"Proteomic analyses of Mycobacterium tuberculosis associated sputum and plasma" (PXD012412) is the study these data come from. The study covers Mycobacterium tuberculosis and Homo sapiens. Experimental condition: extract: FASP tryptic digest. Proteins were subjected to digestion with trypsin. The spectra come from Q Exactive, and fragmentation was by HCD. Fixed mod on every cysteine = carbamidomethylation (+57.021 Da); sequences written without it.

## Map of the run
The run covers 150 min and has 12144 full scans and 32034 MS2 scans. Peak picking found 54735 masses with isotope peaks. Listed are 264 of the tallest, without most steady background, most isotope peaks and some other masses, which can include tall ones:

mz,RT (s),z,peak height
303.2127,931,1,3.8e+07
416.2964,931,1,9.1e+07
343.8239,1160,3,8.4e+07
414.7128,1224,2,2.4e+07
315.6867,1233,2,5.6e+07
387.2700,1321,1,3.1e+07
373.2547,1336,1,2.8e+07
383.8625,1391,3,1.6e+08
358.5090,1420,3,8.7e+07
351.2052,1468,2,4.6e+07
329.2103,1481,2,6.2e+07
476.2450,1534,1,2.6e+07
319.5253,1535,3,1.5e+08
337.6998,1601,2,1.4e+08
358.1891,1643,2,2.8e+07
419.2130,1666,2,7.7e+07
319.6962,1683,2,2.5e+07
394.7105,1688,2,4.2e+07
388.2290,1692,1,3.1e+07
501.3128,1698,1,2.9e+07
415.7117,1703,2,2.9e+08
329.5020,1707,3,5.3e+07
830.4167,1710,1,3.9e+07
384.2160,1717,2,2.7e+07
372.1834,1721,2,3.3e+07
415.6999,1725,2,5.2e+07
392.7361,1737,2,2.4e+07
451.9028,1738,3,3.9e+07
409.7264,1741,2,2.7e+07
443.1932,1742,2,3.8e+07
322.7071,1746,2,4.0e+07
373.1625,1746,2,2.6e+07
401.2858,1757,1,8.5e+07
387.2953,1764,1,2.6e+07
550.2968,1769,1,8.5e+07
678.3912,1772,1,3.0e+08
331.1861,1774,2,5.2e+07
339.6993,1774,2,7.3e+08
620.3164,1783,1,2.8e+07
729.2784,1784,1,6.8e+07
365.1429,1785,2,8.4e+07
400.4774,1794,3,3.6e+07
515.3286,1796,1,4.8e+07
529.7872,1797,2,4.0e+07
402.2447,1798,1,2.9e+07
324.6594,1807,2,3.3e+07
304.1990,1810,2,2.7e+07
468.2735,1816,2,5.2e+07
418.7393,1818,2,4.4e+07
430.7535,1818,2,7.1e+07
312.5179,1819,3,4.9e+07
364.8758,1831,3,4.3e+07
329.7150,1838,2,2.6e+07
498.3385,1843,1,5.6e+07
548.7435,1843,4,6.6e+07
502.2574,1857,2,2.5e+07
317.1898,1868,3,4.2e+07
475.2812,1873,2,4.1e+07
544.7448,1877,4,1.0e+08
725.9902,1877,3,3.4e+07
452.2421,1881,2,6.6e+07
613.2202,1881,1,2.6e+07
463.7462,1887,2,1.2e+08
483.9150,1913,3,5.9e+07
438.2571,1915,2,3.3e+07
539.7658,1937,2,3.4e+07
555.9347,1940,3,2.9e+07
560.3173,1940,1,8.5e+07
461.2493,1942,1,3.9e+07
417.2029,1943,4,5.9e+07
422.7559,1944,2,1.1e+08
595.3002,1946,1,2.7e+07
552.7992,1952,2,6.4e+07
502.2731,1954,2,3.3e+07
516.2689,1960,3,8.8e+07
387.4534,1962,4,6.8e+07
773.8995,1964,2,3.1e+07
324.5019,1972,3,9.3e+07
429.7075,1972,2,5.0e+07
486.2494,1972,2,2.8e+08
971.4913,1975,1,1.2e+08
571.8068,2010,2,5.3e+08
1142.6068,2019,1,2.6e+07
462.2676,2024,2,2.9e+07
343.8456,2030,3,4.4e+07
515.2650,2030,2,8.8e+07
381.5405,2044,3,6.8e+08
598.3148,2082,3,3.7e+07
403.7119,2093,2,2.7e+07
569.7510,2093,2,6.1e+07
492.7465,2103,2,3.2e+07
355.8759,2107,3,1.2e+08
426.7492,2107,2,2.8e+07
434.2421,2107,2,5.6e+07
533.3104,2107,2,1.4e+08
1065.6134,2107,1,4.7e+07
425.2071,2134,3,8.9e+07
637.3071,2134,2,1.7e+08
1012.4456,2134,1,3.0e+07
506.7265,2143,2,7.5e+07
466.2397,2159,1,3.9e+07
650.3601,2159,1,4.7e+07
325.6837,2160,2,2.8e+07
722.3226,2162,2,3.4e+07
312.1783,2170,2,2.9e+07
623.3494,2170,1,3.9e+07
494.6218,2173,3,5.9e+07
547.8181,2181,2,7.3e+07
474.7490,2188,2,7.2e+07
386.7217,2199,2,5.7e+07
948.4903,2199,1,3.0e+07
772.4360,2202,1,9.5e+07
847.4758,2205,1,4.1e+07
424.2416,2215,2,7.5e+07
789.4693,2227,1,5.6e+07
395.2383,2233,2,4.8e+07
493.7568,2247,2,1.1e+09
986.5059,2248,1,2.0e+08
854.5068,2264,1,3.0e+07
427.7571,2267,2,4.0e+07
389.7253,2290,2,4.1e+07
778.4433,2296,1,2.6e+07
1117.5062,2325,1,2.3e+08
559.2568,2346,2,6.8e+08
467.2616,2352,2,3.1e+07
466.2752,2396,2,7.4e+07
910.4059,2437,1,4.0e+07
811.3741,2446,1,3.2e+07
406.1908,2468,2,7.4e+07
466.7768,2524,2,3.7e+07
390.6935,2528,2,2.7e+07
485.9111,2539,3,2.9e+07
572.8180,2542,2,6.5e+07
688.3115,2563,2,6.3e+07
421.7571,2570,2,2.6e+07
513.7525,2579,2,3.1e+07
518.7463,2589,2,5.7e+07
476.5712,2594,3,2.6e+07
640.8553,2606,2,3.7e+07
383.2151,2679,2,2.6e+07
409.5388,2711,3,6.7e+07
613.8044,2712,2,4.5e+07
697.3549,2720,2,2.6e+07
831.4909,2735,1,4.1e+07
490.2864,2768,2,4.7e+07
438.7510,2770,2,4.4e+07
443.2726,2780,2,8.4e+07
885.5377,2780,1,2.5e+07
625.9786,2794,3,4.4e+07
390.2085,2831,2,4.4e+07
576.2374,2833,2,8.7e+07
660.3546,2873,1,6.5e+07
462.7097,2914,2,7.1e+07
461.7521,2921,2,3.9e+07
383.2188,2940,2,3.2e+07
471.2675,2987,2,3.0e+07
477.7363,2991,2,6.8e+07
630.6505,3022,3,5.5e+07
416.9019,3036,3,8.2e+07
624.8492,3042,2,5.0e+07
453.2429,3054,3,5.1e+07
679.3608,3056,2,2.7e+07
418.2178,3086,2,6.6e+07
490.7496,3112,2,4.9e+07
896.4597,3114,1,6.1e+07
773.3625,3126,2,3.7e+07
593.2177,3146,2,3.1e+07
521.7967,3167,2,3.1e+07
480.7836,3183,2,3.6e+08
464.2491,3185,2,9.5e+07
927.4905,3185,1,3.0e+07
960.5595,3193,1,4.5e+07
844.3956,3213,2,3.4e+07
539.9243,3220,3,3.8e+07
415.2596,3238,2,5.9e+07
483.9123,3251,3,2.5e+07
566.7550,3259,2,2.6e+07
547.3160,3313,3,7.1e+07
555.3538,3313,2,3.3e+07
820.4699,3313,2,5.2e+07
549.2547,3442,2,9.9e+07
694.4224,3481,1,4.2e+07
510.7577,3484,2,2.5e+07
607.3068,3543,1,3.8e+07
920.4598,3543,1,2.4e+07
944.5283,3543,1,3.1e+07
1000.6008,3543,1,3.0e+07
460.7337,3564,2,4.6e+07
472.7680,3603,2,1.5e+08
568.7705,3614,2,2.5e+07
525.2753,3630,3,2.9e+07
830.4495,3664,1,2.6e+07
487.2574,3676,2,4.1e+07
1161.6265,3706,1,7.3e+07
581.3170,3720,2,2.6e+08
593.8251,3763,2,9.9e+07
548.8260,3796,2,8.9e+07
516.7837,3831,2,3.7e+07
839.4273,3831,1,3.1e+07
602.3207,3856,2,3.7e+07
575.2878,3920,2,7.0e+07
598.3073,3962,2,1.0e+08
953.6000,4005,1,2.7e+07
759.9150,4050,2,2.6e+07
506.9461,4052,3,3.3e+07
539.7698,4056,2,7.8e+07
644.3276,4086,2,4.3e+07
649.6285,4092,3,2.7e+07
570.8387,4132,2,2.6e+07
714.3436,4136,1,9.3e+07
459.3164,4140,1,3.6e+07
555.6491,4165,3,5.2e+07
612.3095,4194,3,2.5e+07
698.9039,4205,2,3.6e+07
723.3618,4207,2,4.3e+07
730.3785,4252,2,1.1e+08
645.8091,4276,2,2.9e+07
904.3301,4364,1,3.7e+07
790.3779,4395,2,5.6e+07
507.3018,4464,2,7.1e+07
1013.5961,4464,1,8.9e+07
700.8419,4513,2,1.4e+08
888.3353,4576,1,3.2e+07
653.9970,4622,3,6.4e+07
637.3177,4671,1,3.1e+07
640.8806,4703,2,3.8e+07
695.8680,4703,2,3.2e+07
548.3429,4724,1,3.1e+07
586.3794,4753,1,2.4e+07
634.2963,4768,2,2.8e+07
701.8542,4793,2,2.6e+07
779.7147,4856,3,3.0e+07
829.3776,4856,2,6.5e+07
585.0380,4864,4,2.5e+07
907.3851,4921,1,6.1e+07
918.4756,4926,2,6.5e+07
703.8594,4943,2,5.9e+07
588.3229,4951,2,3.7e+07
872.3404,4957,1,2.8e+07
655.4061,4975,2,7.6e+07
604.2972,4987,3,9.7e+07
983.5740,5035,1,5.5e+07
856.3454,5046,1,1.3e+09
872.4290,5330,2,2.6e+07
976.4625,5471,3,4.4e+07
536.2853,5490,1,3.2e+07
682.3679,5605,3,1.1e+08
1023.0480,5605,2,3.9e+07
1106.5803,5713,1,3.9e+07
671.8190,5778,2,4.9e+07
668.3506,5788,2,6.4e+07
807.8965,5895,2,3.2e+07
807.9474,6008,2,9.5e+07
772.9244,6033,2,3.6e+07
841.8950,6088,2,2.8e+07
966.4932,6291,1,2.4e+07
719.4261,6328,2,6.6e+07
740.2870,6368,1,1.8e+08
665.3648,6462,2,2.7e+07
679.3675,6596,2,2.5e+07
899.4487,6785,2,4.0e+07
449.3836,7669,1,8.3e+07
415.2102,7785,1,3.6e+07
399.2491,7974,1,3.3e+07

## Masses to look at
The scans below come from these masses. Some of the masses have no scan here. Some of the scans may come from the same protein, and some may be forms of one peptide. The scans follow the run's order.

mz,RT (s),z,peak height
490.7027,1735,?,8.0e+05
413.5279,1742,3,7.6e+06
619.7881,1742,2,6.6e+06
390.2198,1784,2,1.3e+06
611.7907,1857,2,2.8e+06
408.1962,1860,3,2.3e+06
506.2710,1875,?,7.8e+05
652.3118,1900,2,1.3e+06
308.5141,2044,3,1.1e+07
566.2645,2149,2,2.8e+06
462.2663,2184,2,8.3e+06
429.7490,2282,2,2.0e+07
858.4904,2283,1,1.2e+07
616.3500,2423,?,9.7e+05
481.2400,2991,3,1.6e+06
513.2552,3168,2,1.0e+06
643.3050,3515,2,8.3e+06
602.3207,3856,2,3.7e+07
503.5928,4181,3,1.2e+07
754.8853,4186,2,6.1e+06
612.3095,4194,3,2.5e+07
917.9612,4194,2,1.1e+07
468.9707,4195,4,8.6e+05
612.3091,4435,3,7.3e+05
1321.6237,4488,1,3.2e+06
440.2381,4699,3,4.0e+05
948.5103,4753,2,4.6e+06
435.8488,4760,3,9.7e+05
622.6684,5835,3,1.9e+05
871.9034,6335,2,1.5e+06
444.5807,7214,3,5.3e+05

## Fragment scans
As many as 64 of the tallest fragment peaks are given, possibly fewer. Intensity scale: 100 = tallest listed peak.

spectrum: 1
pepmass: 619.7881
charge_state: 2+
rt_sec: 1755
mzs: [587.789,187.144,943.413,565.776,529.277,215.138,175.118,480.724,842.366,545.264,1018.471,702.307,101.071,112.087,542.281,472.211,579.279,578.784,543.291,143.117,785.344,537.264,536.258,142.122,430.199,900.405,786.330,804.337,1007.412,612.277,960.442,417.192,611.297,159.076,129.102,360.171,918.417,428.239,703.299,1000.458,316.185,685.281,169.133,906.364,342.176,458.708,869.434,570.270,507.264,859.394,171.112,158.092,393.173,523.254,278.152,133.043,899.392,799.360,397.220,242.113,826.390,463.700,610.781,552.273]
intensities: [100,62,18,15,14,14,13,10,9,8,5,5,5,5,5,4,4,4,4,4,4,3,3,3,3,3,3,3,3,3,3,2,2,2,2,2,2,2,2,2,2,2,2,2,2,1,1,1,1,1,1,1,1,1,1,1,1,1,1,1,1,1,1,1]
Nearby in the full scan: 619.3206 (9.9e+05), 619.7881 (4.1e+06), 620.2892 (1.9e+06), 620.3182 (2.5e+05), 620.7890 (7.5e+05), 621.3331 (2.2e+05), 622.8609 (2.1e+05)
Labelled peaks: 112.087 = imm R-NH3, 133.043 = imm C(cam), 158.092 = y1-NH3, 175.118 = y1, 187.144 = a2, 215.138 = b2, 316.185 = b3, 360.171 = y5++, 428.239 = y3-NH3, 542.281 = y4-NH3, 587.789 = precursor-CH4SO++, 610.781 = precursor-H2O++, 702.307 = y5-NH3, 859.394 = y7-CH4SO, 906.364 = y7-NH3, 960.442 = y8-CH4SO, 1000.458 = b9-CH4SO, 1007.412 = y8-NH3
What it could be: {"TITGM(+15.99)CNNRR": 0.90}
Source protein: Myeloperoxidase (MPO, P05164)

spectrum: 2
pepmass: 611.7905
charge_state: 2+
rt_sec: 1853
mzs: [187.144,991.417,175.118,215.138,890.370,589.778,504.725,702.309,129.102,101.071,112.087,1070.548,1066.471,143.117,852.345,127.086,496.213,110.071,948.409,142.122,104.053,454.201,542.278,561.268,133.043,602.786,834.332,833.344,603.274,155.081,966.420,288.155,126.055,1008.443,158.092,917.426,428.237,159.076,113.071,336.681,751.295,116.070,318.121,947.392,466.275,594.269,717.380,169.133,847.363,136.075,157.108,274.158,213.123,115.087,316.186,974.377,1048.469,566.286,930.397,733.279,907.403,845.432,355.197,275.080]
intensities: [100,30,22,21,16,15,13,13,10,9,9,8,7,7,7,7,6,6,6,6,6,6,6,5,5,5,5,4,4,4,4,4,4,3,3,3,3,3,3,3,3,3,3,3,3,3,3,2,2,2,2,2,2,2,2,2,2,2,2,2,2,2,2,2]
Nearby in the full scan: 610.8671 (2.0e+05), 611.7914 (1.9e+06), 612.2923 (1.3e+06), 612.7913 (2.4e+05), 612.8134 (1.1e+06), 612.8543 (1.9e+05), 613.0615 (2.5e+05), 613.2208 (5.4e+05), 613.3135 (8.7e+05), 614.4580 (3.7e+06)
Against scan 1, the neutral mass is about 16.00 Da lighter. Shared peaks include that scan's b2, b3 and y1.
Labelled peaks: 104.053 = imm M, 112.087 = imm R-NH3, 133.043 = imm C(cam), 157.108 = y1-H2O, 158.092 = y1-NH3, 159.076 = TG internal, 175.118 = y1, 187.144 = a2, 215.138 = b2, 275.080 = CN internal, 316.186 = b3, 355.197 = b4-H2O, 428.237 = y3-NH3, 454.201 = y7++, 496.213 = y8-NH3++, 504.725 = y8++, 542.278 = y4-NH3, 561.268 = y9++, 602.786 = precursor-H2O++, 603.274 = precursor-NH3++, 702.309 = y5-NH3, 833.344 = y6-NH3, 890.370 = y7-NH3, 907.403 = y7, 991.417 = y8-NH3, 1008.443 = y8, 1048.469 = b9
What it could be: {"TITGMCNNRR": 0.90}
Source protein: Myeloperoxidase (MPO, P05164)

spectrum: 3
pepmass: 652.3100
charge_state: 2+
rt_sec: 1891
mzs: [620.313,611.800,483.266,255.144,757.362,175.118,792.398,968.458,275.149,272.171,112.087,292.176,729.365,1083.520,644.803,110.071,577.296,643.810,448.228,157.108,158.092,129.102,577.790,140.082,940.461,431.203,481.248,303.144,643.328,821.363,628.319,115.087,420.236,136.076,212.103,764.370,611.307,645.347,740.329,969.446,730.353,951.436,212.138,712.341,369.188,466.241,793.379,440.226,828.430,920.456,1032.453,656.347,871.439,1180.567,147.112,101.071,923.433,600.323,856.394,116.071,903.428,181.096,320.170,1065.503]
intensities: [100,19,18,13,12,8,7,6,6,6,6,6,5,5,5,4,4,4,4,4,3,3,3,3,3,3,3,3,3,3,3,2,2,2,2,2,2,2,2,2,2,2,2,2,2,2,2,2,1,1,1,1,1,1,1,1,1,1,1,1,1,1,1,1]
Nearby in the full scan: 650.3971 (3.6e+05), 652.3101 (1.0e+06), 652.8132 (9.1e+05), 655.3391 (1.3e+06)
Labelled peaks: 101.071 = imm Q, 112.087 = imm R-NH3, 136.076 = imm Y, 157.108 = y1-H2O, 158.092 = y1-NH3, 175.118 = y1, 255.144 = y2-NH3, 272.171 = y2, 292.176 = a2, 303.144 = b2-NH3, 320.170 = b2, 369.188 = y3-NH3, 420.236 = a3, 431.203 = b3-NH3, 448.228 = b3, 466.241 = y4-NH3, 483.266 = y4, 620.313 = precursor-CH4SO++, 628.319 = b5-CH4SO, 757.362 = b6-CH4SO, 792.398 = y7-CH4SO, 821.363 = b6, 856.394 = y7, 920.456 = y8-CH4SO, 968.458 = b8-CH4SO, 1032.453 = b8, 1065.503 = b9-CH4SO, 1083.520 = y9-CH4SO
What it could be: {"RYQPM(+15.99)EPNPR": 0.99}
Source protein: Myeloperoxidase (MPO, P05164)

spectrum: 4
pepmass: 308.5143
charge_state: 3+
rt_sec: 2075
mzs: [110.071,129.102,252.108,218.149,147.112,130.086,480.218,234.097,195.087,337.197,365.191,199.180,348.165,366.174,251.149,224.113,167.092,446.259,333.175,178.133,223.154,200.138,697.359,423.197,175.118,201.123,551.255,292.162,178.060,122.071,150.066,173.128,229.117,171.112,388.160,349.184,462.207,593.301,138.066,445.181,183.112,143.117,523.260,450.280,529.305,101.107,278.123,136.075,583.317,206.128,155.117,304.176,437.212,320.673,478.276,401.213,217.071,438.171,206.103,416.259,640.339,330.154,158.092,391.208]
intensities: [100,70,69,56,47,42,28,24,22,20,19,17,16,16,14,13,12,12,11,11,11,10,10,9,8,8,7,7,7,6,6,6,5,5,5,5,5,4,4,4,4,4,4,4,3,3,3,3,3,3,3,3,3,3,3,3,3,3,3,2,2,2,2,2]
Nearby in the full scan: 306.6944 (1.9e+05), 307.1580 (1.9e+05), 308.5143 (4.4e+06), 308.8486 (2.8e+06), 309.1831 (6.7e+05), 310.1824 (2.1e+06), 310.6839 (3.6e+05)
Labelled peaks: 101.107 = imm K, 110.071 = imm H, 129.102 = y1-H2O, 130.086 = y1-NH3, 143.117 = LG-CO internal, 147.112 = y1, 167.092 = y3++, 171.112 = LG internal, 195.087 = GH internal, 199.180 = a2, 200.138 = y2-H2O, 201.123 = y2-NH3, 218.149 = y2, 223.154 = HL-CO internal, 229.117 = LD internal, 251.149 = HL internal, 252.108 = GGH internal, 292.162 = y5++, 320.673 = y6++, 333.175 = y3, 349.184 = y7++, 365.191 = LGGH internal, 366.174 = HLD internal, 423.197 = GHLD internal, 437.212 = HLDA internal, 446.259 = y4, 450.280 = a5, 478.276 = b5, 583.317 = y5, 640.339 = y6, 697.359 = y7
What it could be: {"ILGGHLDAK": 0.99}
Source protein: Haptoglobin (HP, P00738) (or a close relative)

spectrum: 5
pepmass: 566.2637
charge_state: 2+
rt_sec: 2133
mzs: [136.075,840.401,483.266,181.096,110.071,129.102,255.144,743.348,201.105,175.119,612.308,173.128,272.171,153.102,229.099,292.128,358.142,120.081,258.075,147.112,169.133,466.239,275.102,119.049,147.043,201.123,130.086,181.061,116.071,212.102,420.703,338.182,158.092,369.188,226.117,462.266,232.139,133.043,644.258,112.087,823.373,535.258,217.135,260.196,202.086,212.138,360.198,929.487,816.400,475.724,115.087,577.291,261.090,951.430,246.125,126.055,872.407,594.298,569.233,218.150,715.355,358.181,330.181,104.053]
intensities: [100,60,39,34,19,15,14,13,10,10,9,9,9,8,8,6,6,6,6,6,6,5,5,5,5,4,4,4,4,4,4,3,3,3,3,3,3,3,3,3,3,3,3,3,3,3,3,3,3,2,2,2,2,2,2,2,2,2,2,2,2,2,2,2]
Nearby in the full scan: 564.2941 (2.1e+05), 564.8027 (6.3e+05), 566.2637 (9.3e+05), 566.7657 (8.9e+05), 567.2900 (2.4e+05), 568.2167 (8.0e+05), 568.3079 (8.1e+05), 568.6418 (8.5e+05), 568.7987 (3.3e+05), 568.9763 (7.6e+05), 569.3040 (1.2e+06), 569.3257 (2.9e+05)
Relative to scan 3, the neutral mass is about 172.09 Da lighter. Recurring here: scan 3's y1, y2 and y4.
Labelled peaks: 104.053 = imm M, 112.087 = imm R-NH3, 136.075 = imm Y, 158.092 = y1-NH3, 175.119 = y1, 201.105 = PM-CO internal, 212.102 = PN internal, 226.117 = QP internal, 229.099 = PM internal, 255.144 = y2-NH3, 261.090 = ME internal, 272.171 = y2, 275.102 = b2-NH3, 292.128 = b2, 358.142 = PME internal, 369.188 = y3-NH3, 420.703 = y7++, 466.239 = y4-NH3, 475.724 = y8-H2O++, 483.266 = y4, 569.233 = PMEPN internal, 594.298 = y5-H2O, 612.308 = y5, 743.348 = y6, 823.373 = y7-NH3, 840.401 = y7, 951.430 = y8-NH3
What it could be: {"YQPMEPNPR": 0.99}
Source protein: Myeloperoxidase (MPO, P05164)

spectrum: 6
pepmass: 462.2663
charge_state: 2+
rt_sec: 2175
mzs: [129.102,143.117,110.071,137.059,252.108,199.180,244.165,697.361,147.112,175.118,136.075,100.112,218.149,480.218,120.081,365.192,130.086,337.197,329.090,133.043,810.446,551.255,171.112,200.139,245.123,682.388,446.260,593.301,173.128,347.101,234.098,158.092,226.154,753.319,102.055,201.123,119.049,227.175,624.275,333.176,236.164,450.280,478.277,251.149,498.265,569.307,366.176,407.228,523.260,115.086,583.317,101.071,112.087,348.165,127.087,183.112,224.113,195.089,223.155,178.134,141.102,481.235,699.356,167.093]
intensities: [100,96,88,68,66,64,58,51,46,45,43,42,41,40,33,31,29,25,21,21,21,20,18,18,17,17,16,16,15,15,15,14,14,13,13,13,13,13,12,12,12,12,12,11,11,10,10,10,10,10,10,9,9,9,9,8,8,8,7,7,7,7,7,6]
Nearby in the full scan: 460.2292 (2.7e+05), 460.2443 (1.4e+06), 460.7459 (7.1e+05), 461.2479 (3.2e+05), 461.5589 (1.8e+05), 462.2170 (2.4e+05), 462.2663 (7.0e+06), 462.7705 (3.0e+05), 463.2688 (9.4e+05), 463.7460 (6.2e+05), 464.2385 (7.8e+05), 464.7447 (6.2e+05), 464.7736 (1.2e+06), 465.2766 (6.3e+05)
Same neutral mass as scan 4, in a different charge state, but 2 min later. The peaks in common include scan 4's b5, y1, y2, y3, y4, y5 and y7.
Labelled peaks: 110.071 = imm H, 129.102 = y1-H2O, 130.086 = y1-NH3, 147.112 = y1, 199.180 = a2, 200.139 = y2-H2O, 201.123 = y2-NH3, 218.149 = y2, 227.175 = b2, 252.108 = GGH internal, 333.176 = y3, 365.192 = LGGH internal, 366.176 = HLD internal, 446.260 = y4, 450.280 = a5, 478.277 = b5, 583.317 = y5, 697.361 = y7, 810.446 = y8
What it could be: {"ILGGHLDAK": 0.99}
Source protein: Haptoglobin (HP, P00738) (or a close relative)

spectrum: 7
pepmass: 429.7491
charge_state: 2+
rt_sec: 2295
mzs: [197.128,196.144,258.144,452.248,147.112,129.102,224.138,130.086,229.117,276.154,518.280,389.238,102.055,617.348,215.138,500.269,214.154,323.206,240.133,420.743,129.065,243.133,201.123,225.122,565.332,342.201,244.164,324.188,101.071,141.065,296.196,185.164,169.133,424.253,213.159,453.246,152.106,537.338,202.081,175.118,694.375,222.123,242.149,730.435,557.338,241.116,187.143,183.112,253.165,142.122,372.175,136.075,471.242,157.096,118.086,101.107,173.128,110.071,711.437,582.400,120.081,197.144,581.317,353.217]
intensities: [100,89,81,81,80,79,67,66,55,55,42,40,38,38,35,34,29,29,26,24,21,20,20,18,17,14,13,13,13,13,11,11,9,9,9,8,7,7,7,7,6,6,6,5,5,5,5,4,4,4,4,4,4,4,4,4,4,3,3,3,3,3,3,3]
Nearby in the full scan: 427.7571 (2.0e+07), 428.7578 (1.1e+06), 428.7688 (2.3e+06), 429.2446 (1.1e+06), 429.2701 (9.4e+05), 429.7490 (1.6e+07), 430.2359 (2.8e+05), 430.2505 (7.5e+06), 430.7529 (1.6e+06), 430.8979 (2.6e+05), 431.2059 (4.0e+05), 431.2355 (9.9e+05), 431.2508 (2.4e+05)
Labelled peaks: 101.071 = a1, 101.107 = imm K, 102.055 = imm E, 129.102 = y1-H2O, 130.086 = y1-NH3, 147.112 = y1, 185.164 = LV-CO internal, 201.123 = VE-CO internal, 213.159 = LV internal, 214.154 = a2, 215.138 = EI-CO internal, 224.138 = b2-H2O, 225.122 = b2-NH3, 229.117 = VE internal, 242.149 = b2, 243.133 = EI internal, 258.144 = y2-H2O, 276.154 = y2, 323.206 = b3-H2O, 324.188 = b3-NH3, 342.201 = LVE internal, 372.175 = EIE internal, 389.238 = y3, 420.743 = precursor-H2O++, 452.248 = b4-H2O, 471.242 = VEIE internal, 500.269 = y4-H2O, 518.280 = y4, 565.332 = b5-H2O, 617.348 = y5, 694.375 = b6-H2O, 730.435 = y6
What it could be: {"QLVEIEK": 0.99}
Source protein: Haptoglobin (HP, P00738) (or a close relative)

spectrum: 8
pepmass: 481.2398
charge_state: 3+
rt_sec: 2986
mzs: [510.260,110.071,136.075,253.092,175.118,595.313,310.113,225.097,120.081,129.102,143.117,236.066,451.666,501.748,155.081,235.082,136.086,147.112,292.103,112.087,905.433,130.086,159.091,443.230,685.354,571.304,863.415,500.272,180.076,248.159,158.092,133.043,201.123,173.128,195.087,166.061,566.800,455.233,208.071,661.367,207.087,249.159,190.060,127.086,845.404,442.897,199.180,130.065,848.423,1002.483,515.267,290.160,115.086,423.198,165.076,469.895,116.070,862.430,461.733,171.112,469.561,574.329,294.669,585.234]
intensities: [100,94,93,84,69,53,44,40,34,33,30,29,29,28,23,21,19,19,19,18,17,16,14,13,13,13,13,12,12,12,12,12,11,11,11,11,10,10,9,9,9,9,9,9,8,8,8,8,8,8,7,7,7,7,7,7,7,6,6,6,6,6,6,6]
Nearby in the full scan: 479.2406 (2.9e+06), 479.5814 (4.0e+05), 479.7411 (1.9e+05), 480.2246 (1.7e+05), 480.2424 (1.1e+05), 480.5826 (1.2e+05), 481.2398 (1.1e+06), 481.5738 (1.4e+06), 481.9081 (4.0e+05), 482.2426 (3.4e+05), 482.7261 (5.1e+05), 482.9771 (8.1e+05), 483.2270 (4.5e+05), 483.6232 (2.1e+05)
Labelled peaks: 110.071 = imm H, 112.087 = imm R-NH3, 127.086 = PG-CO internal, 136.075 = imm Y, 143.117 = GL-CO internal, 155.081 = PG internal, 158.092 = y1-NH3, 159.091 = imm W, 171.112 = GL internal, 175.118 = y1, 195.087 = HG internal, 225.097 = a2, 235.082 = b2-H2O, 253.092 = b2, 292.103 = b3-H2O, 294.669 = y4++, 310.113 = b3, 423.198 = b4, 442.897 = y11+++, 461.733 = y7++, 500.272 = y3-NH3, 501.748 = y8-NH3++, 510.260 = y8++, 566.800 = y9++, 571.304 = y4-NH3, 595.313 = y10++, 685.354 = y5-NH3, 905.433 = y7-NH3, 1002.483 = y8-NH3
What it could be: {"DHGLPGYNAWRR": 0.99}
Source protein: Myeloperoxidase (MPO, P05164) (or a close relative)

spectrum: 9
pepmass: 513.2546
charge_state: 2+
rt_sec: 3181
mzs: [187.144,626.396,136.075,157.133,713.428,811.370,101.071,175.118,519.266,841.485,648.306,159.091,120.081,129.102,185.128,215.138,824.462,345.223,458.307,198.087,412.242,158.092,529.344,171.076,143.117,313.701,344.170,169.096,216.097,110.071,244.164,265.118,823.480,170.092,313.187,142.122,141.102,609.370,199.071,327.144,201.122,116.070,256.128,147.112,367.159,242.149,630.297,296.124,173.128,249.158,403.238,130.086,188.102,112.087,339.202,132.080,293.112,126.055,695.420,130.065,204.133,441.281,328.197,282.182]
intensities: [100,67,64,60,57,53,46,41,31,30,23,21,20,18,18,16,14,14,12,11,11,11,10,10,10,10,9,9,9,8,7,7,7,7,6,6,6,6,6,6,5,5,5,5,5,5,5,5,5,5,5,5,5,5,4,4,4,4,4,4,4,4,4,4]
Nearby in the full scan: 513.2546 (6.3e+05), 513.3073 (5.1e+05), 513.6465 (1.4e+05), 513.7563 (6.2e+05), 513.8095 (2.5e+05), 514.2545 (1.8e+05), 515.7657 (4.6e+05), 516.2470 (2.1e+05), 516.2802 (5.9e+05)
Labelled peaks: 112.087 = imm R-NH3, 136.075 = imm Y, 158.092 = y1-NH3, 159.091 = imm W, 175.118 = y1, 187.144 = a2, 215.138 = b2, 344.170 = y2-NH3, 519.266 = y4, 630.297 = y5-H2O, 648.306 = y5, 811.370 = y6
What it could be: {"TLYEGTWR": 0.98}
Source protein: Calpain-1 catalytic subunit (CAPN1, P07384)

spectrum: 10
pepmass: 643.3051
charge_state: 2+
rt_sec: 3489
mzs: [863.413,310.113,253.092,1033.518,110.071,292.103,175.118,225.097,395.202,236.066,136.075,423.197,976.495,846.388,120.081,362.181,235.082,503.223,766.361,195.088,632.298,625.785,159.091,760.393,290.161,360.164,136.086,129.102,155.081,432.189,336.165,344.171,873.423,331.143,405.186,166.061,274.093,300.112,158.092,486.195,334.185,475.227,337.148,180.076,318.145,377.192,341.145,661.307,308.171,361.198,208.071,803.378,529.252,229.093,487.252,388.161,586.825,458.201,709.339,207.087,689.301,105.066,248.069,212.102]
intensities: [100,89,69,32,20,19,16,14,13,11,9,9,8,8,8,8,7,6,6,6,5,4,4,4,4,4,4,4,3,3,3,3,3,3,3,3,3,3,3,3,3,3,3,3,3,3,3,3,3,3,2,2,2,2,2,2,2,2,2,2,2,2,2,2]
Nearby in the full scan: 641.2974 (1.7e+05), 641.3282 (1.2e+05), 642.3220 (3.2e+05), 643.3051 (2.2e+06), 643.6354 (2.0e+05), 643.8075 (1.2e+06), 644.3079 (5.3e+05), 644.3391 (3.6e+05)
Against scan 8, this peptide measures about 156.10 Da lighter. Shared peaks include that scan's b2, b3, b4 and y1.
Labelled peaks: 110.071 = imm H, 136.075 = imm Y, 155.081 = PG internal, 158.092 = y1-NH3, 159.091 = imm W, 175.118 = y1, 195.088 = HG internal, 225.097 = a2, 235.082 = b2-H2O, 253.092 = b2, 292.103 = b3-H2O, 308.171 = HGL internal, 310.113 = b3, 318.145 = PGY internal, 344.171 = y2-NH3, 361.198 = y2, 395.202 = a4, 405.186 = b4-H2O, 423.197 = b4, 432.189 = PGYN internal, 503.223 = PGYNA internal, 529.252 = y4-NH3, 689.301 = PGYNAW internal, 709.339 = y5, 766.361 = y6, 846.388 = y7-NH3, 863.413 = y7, 976.495 = y8, 1033.518 = y9
What it could be: {"DHGLPGYNAWR": 0.99}
Source protein: Myeloperoxidase (MPO, P05164) (or a close relative)

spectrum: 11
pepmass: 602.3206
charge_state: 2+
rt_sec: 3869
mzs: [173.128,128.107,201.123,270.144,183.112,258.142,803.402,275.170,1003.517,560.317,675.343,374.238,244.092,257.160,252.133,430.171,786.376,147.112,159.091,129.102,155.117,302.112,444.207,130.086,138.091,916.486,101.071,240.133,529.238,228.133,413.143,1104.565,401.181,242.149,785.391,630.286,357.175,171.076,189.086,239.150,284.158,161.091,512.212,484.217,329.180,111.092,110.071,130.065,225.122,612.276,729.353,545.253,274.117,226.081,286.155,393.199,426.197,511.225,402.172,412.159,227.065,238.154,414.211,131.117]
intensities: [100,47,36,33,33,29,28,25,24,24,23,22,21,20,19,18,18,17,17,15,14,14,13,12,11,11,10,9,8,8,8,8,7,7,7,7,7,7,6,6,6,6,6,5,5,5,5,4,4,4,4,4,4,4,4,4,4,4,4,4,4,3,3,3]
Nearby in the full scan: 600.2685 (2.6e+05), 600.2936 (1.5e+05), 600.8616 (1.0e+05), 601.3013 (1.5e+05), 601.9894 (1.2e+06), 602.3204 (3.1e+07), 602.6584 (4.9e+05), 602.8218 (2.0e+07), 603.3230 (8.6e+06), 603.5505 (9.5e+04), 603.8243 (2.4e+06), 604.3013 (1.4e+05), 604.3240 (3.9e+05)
Labelled peaks: 101.071 = imm Q, 129.102 = y1-H2O, 130.086 = y1-NH3, 147.112 = y1, 159.091 = imm W, 161.091 = TS-CO internal, 171.076 = TS-H2O internal, 173.128 = a2, 183.112 = b2-H2O, 189.086 = TS internal, 201.123 = b2, 228.133 = VQ internal, 242.149 = IQ internal, 244.092 = QD internal, 257.160 = y2-H2O, 258.142 = y2-NH3, 270.144 = b3-H2O, 274.117 = DW-CO internal, 275.170 = y2, 286.155 = WV internal, 302.112 = DW internal, 329.180 = SIQ internal, 357.175 = IQD internal, 374.238 = y3, 393.199 = y6-H2O++, 401.181 = DWV internal, 414.211 = WVQ internal, 430.171 = QDW internal, 444.207 = SIQD internal, 529.238 = QDWV internal, 560.317 = y4, 675.343 = y5, 785.391 = y6-H2O, 786.376 = y6-NH3, 803.402 = y6, 916.486 = y7, 1003.517 = y8, 1104.565 = y9
What it could be: {"VTSIQDWVQK": 0.99}
Source protein: Haptoglobin (HP, P00738)

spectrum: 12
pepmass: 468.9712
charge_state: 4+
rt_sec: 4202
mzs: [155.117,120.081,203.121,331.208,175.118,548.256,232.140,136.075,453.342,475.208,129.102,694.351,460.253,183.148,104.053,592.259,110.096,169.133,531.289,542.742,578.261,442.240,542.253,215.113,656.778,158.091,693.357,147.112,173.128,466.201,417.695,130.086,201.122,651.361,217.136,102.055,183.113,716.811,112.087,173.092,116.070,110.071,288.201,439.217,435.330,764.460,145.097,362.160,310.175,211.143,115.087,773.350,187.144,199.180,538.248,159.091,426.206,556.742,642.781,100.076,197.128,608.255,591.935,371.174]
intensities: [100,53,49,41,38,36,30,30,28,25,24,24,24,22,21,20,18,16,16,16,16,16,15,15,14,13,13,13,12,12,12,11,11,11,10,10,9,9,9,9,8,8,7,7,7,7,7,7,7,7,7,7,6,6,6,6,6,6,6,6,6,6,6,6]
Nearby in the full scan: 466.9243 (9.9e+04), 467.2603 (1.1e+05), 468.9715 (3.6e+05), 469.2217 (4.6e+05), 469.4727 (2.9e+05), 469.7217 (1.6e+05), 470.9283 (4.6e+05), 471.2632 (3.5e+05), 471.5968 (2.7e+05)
Labelled peaks: 102.055 = imm E, 104.053 = imm M, 112.087 = imm R-NH3, 136.075 = imm Y, 158.091 = y1-NH3, 175.118 = y1, 203.121 = a2, 215.113 = y2-NH3, 232.140 = y2, 331.208 = y3, 371.174 = PIC internal, 442.240 = y4-H2O, 460.253 = y4, 531.289 = y5, 548.256 = y14+++, 591.935 = y15+++, 694.351 = y6, 716.811 = y12++, 773.350 = y13++
What it could be: {"VMPICLPSKDYAEVGR, carrying a calcium ion in place of two protons (+37.947 Da) at an undetermined site": 0.90}
Source protein: Haptoglobin (HP, P00738)

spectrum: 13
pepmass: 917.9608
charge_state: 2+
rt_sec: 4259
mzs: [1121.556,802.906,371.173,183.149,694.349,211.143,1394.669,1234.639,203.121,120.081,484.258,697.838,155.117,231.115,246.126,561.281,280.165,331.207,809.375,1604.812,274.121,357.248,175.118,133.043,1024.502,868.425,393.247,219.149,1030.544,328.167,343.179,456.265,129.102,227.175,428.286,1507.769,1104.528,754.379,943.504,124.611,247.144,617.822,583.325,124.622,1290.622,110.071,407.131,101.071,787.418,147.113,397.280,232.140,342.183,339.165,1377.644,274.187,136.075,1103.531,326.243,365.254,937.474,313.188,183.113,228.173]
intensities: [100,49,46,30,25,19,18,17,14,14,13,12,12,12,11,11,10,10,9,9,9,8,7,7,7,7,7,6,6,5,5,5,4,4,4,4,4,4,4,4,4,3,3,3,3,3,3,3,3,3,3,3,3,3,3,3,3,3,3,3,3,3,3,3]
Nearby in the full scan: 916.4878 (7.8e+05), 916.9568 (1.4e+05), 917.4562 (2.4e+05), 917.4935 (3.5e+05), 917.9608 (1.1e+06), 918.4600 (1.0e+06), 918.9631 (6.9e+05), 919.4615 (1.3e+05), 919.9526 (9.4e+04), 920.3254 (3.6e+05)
Against scan 12, this peptide measures about 37.95 Da lighter. Recurring here: scan 12's y1, y2, y3 and y6. Shifted by that mass, divided by the ion's charge: scan 12's y12++ to 697.838, y13++ to 754.379.
Labelled peaks: 133.043 = imm C(cam), 136.075 = imm Y, 175.118 = y1, 183.149 = PI-CO internal, 203.121 = a2, 211.143 = PI internal, 231.115 = b2, 232.140 = y2, 246.126 = IC-CO internal, 274.121 = IC internal, 313.188 = PSK internal, 328.167 = b3, 331.207 = y3, 342.183 = MPI internal, 371.173 = PIC internal, 484.258 = PICL internal, 561.281 = y10++, 617.822 = y11++, 694.349 = y6, 697.838 = y12++, 754.379 = y13++, 802.906 = y14++, 809.375 = y7, 868.425 = y15++, 937.474 = y8, 1024.502 = y9, 1104.528 = y10-NH3, 1121.556 = y10, 1234.639 = y11, 1377.644 = y12-NH3, 1394.669 = y12, 1604.812 = y14
What it could be: {"VMPICLPSKDYAEVGR": 0.99}
Source protein: Haptoglobin (HP, P00738)

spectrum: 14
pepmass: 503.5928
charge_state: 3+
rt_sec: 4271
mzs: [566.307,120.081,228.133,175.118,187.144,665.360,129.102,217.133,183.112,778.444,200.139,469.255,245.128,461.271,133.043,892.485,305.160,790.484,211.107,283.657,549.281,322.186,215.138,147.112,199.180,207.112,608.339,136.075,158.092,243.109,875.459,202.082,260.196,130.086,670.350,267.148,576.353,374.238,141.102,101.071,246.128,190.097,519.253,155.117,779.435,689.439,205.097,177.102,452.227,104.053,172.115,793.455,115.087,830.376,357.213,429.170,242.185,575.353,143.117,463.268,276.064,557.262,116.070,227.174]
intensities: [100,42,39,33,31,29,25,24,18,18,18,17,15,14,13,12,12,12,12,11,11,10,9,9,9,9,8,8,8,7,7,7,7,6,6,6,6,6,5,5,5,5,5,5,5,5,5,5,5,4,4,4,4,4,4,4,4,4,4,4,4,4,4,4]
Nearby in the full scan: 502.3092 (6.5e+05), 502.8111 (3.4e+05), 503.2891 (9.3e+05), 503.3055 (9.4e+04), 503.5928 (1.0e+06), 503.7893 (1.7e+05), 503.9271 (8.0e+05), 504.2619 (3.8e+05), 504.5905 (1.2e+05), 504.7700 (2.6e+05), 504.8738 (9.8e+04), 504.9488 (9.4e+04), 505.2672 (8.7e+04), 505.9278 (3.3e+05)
Labelled peaks: 101.071 = imm Q, 120.081 = imm F, 133.043 = imm C(cam), 158.092 = y1-NH3, 175.118 = y1, 242.185 = b2, 283.657 = y4++, 305.160 = y2-NH3, 322.186 = y2, 429.170 = NQAD internal, 452.227 = y3-NH3, 469.255 = y3, 549.281 = y4-NH3, 566.307 = y4, 670.350 = b6, 830.376 = b7
What it could be: {"IKNQADCIPFFR": 0.99}
Source protein: Myeloperoxidase (MPO, P05164)

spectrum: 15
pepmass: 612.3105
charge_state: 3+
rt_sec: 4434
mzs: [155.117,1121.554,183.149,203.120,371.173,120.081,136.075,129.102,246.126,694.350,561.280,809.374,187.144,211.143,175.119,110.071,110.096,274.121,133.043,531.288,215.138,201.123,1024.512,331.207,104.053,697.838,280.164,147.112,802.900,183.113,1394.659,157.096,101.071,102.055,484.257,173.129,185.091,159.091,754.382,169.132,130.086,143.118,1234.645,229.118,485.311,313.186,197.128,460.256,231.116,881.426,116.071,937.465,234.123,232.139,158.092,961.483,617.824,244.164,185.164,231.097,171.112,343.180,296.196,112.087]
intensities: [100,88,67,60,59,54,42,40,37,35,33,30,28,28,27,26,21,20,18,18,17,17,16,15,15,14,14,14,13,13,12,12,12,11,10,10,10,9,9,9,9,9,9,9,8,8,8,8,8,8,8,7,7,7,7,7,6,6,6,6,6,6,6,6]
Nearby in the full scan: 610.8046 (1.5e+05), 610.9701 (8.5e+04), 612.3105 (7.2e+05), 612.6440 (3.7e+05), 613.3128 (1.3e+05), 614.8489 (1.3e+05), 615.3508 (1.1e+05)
Same neutral mass as scan 13, at another charge, but 3 min later. The peaks in common include scan 13's y10, y10++, y11, y11++, y12, y12++, y13++ and y14++.
Labelled peaks: 102.055 = imm E, 104.053 = imm M, 112.087 = imm R-NH3, 133.043 = imm C(cam), 136.075 = imm Y, 158.092 = y1-NH3, 175.119 = y1, 203.120 = a2, 231.116 = b2, 232.139 = y2, 313.186 = PSK internal, 331.207 = y3, 371.173 = PIC internal, 460.256 = y4, 484.257 = PICL internal, 531.288 = y5, 561.280 = y10++, 617.824 = y11++, 694.350 = y6, 697.838 = y12++, 754.382 = y13++, 802.900 = y14++, 809.374 = y7, 937.465 = y8, 1024.512 = y9, 1121.554 = y10, 1234.645 = y11, 1394.659 = y12
What it could be: {"VMPICLPSKDYAEVGR": 0.99}
Source protein: Haptoglobin (HP, P00738)

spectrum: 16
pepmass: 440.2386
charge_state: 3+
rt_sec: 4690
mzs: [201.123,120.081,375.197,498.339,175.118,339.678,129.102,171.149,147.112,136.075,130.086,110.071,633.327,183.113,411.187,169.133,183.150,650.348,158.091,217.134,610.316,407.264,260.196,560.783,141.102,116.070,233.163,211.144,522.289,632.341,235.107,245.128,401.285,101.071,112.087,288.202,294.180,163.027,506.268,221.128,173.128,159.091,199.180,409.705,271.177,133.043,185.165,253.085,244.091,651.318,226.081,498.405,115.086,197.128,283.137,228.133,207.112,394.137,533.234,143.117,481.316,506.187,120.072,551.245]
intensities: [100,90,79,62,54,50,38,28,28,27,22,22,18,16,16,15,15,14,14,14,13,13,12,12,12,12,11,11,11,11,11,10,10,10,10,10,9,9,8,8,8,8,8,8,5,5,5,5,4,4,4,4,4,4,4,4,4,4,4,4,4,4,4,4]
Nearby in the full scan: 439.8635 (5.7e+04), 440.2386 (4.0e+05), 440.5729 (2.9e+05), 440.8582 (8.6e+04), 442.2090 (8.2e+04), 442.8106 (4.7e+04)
Labelled peaks: 112.087 = imm R-NH3, 158.091 = y1-NH3, 171.149 = a2, 175.118 = y1, 226.081 = EGG-H2O internal, 228.133 = GGI internal, 244.091 = EGG internal, 271.177 = y2-NH3, 288.202 = y2, 401.285 = y3, 481.316 = y4-NH3, 498.339 = y4, 560.783 = y10++, 610.316 = y11++, 651.318 = y5
What it could be: {"VVLEGGIDPILR + a calcium ion in place of two protons (+37.947 Da) (site open)": 0.90}
Source protein: Myeloperoxidase (MPO, P05164)

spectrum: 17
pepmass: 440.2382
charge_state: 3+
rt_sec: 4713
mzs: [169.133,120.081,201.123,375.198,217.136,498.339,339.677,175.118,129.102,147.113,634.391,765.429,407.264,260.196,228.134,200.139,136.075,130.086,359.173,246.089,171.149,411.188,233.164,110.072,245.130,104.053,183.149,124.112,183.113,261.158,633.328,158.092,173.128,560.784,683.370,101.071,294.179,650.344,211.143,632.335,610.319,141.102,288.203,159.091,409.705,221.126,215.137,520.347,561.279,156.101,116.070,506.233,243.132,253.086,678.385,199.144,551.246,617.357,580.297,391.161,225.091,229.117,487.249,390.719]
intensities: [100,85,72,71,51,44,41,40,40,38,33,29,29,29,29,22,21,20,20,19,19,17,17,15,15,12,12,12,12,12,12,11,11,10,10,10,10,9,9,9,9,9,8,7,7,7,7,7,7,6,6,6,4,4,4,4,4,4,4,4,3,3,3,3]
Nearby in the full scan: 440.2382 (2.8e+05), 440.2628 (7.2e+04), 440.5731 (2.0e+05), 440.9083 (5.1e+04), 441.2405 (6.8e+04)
Labelled peaks: 158.092 = y1-NH3, 171.149 = a2, 175.118 = y1, 199.144 = b2, 288.203 = y2, 498.339 = y4, 560.784 = y10++, 610.319 = y11++
What it could be: {"VVLEGGIDPILR with a calcium ion in place of two protons (+37.947 Da); the site is not settled": 0.40, "anything else": 0.60}
Source protein: Myeloperoxidase (MPO, P05164), if the peptide is right

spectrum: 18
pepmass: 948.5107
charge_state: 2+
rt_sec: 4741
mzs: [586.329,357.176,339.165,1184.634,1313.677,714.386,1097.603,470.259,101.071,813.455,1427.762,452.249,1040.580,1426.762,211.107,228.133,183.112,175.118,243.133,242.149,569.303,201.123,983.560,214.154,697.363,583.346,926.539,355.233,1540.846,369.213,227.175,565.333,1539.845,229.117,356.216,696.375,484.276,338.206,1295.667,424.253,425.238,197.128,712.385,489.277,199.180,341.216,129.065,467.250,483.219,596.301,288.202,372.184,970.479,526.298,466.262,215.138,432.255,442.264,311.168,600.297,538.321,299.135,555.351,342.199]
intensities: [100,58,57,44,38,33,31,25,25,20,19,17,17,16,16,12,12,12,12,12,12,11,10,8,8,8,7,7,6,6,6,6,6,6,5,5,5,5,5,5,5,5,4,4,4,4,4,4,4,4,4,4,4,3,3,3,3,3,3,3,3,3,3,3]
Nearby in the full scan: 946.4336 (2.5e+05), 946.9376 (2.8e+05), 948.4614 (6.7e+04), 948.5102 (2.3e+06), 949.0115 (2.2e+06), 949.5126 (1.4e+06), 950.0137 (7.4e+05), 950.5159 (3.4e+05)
Labelled peaks: 101.071 = a1, 129.065 = y1-H2O, 214.154 = a2, 242.149 = b2, 341.216 = b3, 342.199 = LVE internal, 442.264 = a4, 452.249 = b4-H2O, 470.259 = b4, 555.351 = a5, 565.333 = b5-H2O, 583.346 = b5, 712.385 = b6, 1184.634 = y10, 1295.667 = y11-H2O, 1313.677 = y11, 1426.762 = y12, 1427.762 = y12 13C
What it could be: {"QLVEIEKVVLHPNYSQ": 0.30, "anything else": 0.70}
Source protein: Haptoglobin (HP, P00738), if the peptide is right

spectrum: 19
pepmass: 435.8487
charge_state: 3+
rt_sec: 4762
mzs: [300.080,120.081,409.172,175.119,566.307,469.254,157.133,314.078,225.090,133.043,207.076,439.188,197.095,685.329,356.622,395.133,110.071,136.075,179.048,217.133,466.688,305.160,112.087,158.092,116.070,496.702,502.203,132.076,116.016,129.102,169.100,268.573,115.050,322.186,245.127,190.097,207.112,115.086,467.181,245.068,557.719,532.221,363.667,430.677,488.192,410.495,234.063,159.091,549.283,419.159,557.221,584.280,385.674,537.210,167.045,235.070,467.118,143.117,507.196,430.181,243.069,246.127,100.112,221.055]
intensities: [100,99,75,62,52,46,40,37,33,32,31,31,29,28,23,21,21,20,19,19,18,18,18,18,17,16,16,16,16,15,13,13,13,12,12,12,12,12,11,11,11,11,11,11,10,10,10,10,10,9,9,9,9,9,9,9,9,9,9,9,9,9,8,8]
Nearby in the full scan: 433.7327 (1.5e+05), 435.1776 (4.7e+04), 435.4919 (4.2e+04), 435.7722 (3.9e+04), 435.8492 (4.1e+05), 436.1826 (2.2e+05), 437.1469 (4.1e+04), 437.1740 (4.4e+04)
Compared with scan 14, the neutral mass is about 203.23 Da lighter. Recurring here: scan 14's y1, y2, y3 and y4. Moved by the same mass: scan 14's b6 to 467.118 (b4 here).
Labelled peaks: 112.087 = imm R-NH3, 120.081 = imm F, 133.043 = imm C(cam), 158.092 = y1-NH3, 175.119 = y1, 305.160 = y2-NH3, 322.186 = y2, 467.118 = b4, 469.254 = y3, 488.192 = y7-NH3++, 496.702 = y7++, 532.221 = y8++, 549.283 = y4-NH3, 566.307 = y4
What it could be: {"NQADCIPFFR with a calcium ion in place of two protons (+37.947 Da) (unlocalised)": 0.90}
Source protein: Myeloperoxidase (MPO, P05164)

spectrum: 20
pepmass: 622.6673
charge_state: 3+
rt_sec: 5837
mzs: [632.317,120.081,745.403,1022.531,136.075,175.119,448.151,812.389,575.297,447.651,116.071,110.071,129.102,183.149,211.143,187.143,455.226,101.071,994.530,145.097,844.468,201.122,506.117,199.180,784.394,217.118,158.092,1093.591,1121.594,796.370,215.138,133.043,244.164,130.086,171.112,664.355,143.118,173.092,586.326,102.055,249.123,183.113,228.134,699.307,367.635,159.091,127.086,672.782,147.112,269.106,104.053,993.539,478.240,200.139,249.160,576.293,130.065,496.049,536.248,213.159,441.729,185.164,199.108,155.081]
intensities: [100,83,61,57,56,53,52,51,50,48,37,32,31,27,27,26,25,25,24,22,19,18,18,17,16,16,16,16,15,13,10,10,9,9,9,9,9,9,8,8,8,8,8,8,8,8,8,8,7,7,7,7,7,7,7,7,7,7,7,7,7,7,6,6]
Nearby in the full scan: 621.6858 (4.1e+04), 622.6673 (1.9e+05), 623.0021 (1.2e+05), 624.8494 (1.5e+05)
Labelled peaks: 104.053 = imm M, 127.086 = GP-CO internal, 136.075 = imm Y, 143.118 = LG-CO internal, 145.097 = TA-CO internal, 155.081 = GP internal, 158.092 = y1-NH3, 171.112 = LG internal, 173.092 = TA internal, 175.119 = y1, 183.149 = LP-CO internal, 185.164 = LV-CO internal, 199.108 = PT internal, 211.143 = LP internal, 213.159 = LV internal, 455.226 = b7++, 478.240 = y4, 536.248 = b4, 575.297 = y5, 632.317 = y6, 699.307 = b5, 745.403 = y7, 784.394 = a6, 812.389 = b6, 844.468 = y8, 994.530 = a8, 1022.531 = b8, 1121.594 = b9
What it could be: {"TYRDYLPLVLGPTAMR": 0.99}
Source protein: Myeloperoxidase (MPO, P05164)

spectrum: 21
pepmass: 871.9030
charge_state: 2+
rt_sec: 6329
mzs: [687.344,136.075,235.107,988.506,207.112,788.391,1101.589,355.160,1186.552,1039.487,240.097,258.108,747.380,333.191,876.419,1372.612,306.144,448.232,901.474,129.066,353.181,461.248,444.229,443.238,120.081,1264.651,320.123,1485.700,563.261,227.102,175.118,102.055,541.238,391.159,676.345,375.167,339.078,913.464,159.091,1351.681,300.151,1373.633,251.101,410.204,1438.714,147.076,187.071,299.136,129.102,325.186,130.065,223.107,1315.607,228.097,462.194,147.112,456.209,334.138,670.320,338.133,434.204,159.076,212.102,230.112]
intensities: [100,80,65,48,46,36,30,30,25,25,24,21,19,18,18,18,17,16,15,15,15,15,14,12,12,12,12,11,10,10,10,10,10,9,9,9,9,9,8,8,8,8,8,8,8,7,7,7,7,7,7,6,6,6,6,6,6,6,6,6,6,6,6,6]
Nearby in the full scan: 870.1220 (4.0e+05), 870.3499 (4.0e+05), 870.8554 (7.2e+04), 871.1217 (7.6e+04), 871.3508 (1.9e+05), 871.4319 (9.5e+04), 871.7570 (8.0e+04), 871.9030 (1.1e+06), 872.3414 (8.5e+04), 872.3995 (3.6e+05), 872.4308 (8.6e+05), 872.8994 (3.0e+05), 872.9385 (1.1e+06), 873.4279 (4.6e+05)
Labelled peaks: 102.055 = a1, 120.081 = imm F, 136.075 = imm Y, 175.118 = y1, 230.112 = a2, 240.097 = b2-H2O, 258.108 = b2, 334.138 = GEF internal, 353.181 = b3-H2O, 410.204 = b4-H2O, 448.232 = y3, 563.261 = y4, 676.345 = y5, 747.380 = y6, 876.419 = y7, 1039.487 = y8, 1186.552 = y9, 1315.607 = y10, 1372.612 = y11, 1485.700 = y12
What it could be: {"EQLGEFYEALDCLR": 0.99}
Source protein: Alpha-1-acid glycoprotein 1 (ORM1, P02763)
Likely interfering peptide: YAASSYLSLTPEQWK (2+), giving 147.112 = y1, 235.107 = b2, 306.144 = b3, 333.191 = y2, 461.248 = y3, 687.344 = y5, 788.391 = y6, 901.474 = y7, 988.506 = y8, 1101.589 = y9, 1264.651 = y10, 1351.681 = y11, 1438.714 = y12

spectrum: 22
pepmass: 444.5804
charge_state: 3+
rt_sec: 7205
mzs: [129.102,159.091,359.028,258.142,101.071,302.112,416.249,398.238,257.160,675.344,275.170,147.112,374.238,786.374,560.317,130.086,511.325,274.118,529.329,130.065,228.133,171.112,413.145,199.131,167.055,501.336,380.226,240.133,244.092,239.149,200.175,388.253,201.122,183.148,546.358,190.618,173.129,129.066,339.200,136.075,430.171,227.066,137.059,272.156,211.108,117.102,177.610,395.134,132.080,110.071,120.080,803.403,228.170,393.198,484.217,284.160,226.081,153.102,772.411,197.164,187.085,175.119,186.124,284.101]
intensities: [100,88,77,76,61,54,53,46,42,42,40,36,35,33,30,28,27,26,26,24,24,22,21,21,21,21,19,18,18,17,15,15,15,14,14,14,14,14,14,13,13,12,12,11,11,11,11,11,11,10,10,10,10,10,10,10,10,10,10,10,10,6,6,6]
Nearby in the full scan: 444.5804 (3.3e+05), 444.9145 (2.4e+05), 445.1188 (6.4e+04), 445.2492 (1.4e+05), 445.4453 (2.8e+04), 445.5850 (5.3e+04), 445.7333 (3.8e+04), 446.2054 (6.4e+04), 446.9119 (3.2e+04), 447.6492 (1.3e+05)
Relative to scan 11, this peptide measures about 128.09 Da heavier. Recurring here: that scan's y1, y2, y3, y4, y5 and y6.
Labelled peaks: 101.071 = imm Q, 129.102 = y1-H2O, 130.086 = y1-NH3, 147.112 = y1, 159.091 = imm W, 173.129 = VT-CO internal, 200.175 = a2, 201.122 = VT internal, 228.133 = VQ internal, 228.170 = b2, 244.092 = QD internal, 257.160 = y2-H2O, 258.142 = y2-NH3, 274.118 = DW-CO internal, 275.170 = y2, 302.112 = DW internal, 374.238 = y3, 388.253 = a4, 393.198 = y6-H2O++, 398.238 = b4-H2O, 416.249 = b4, 430.171 = QDW internal, 501.336 = a5, 511.325 = b5-H2O, 529.329 = b5, 560.317 = y4, 675.344 = y5, 772.411 = b7, 786.374 = y6-NH3, 803.403 = y6
What it could be: {"KVTSIQDWVQK": 0.99}
Source protein: Haptoglobin (HP, P00738)

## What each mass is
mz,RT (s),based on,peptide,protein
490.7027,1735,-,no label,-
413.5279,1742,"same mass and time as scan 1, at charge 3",TITGM(+15.99)CNNRR,MPO
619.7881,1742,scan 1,TITGM(+15.99)CNNRR,MPO
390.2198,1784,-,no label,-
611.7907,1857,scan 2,TITGMCNNRR,MPO
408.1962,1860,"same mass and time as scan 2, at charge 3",TITGMCNNRR,MPO
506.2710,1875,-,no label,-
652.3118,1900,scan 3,RYQPM(+15.99)EPNPR,MPO
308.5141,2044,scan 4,ILGGHLDAK,HP (or a close relative)
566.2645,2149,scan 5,YQPMEPNPR,MPO
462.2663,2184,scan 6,ILGGHLDAK,HP (or a close relative)
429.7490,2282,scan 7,QLVEIEK,HP (or a close relative)
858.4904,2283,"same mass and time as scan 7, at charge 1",QLVEIEK,HP (or a close relative)
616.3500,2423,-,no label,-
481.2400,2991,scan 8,DHGLPGYNAWRR,MPO (or a close relative)
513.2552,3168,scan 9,TLYEGTWR,CAPN1
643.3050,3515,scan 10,DHGLPGYNAWR,MPO (or a close relative)
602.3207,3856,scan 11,VTSIQDWVQK,HP
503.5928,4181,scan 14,IKNQADCIPFFR,MPO
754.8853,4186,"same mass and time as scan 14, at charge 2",IKNQADCIPFFR,MPO
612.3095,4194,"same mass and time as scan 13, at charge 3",VMPICLPSKDYAEVGR,HP
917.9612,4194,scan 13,VMPICLPSKDYAEVGR,HP
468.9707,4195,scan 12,VMPICLPSKDYAEVGR + a calcium ion in place of two protons (+37.947 Da) (site open),HP
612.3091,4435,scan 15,VMPICLPSKDYAEVGR,HP
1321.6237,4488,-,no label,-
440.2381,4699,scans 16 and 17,"VVLEGGIDPILR plus a calcium ion in place of two protons (+37.947 Da), site not determined",MPO
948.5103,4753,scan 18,QLVEIEKVVLHPNYSQ (only a guess),"HP, if the peptide is right"
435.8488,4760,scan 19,"NQADCIPFFR and a calcium ion in place of two protons (+37.947 Da), position not fixed by the fragments",MPO
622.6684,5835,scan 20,TYRDYLPLVLGPTAMR,MPO
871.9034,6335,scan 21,EQLGEFYEALDCLR,ORM1
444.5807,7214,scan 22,KVTSIQDWVQK,HP

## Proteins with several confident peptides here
- Scans 1, 2, 3, 5, 8, 10, 14, 16, 19 and 20: 9 peptides of Myeloperoxidase (MPO, P05164). These scans cover residues 175-184, 303-314, 458-473, 515-524, 537-548 and 593-604 of its 745 residues. 2 of the peptides could also come from a close relative. Scan 17 may belong here too.
- Scans 4, 6, 7, 11, 12, 13, 15 and 22: 5 peptides of Haptoglobin (HP, P00738). These scans cover residues 162-170, 229-235, 262-277 and 391-401 of its 406 residues. 2 of the peptides could also come from a close relative. Scan 18 may belong here too.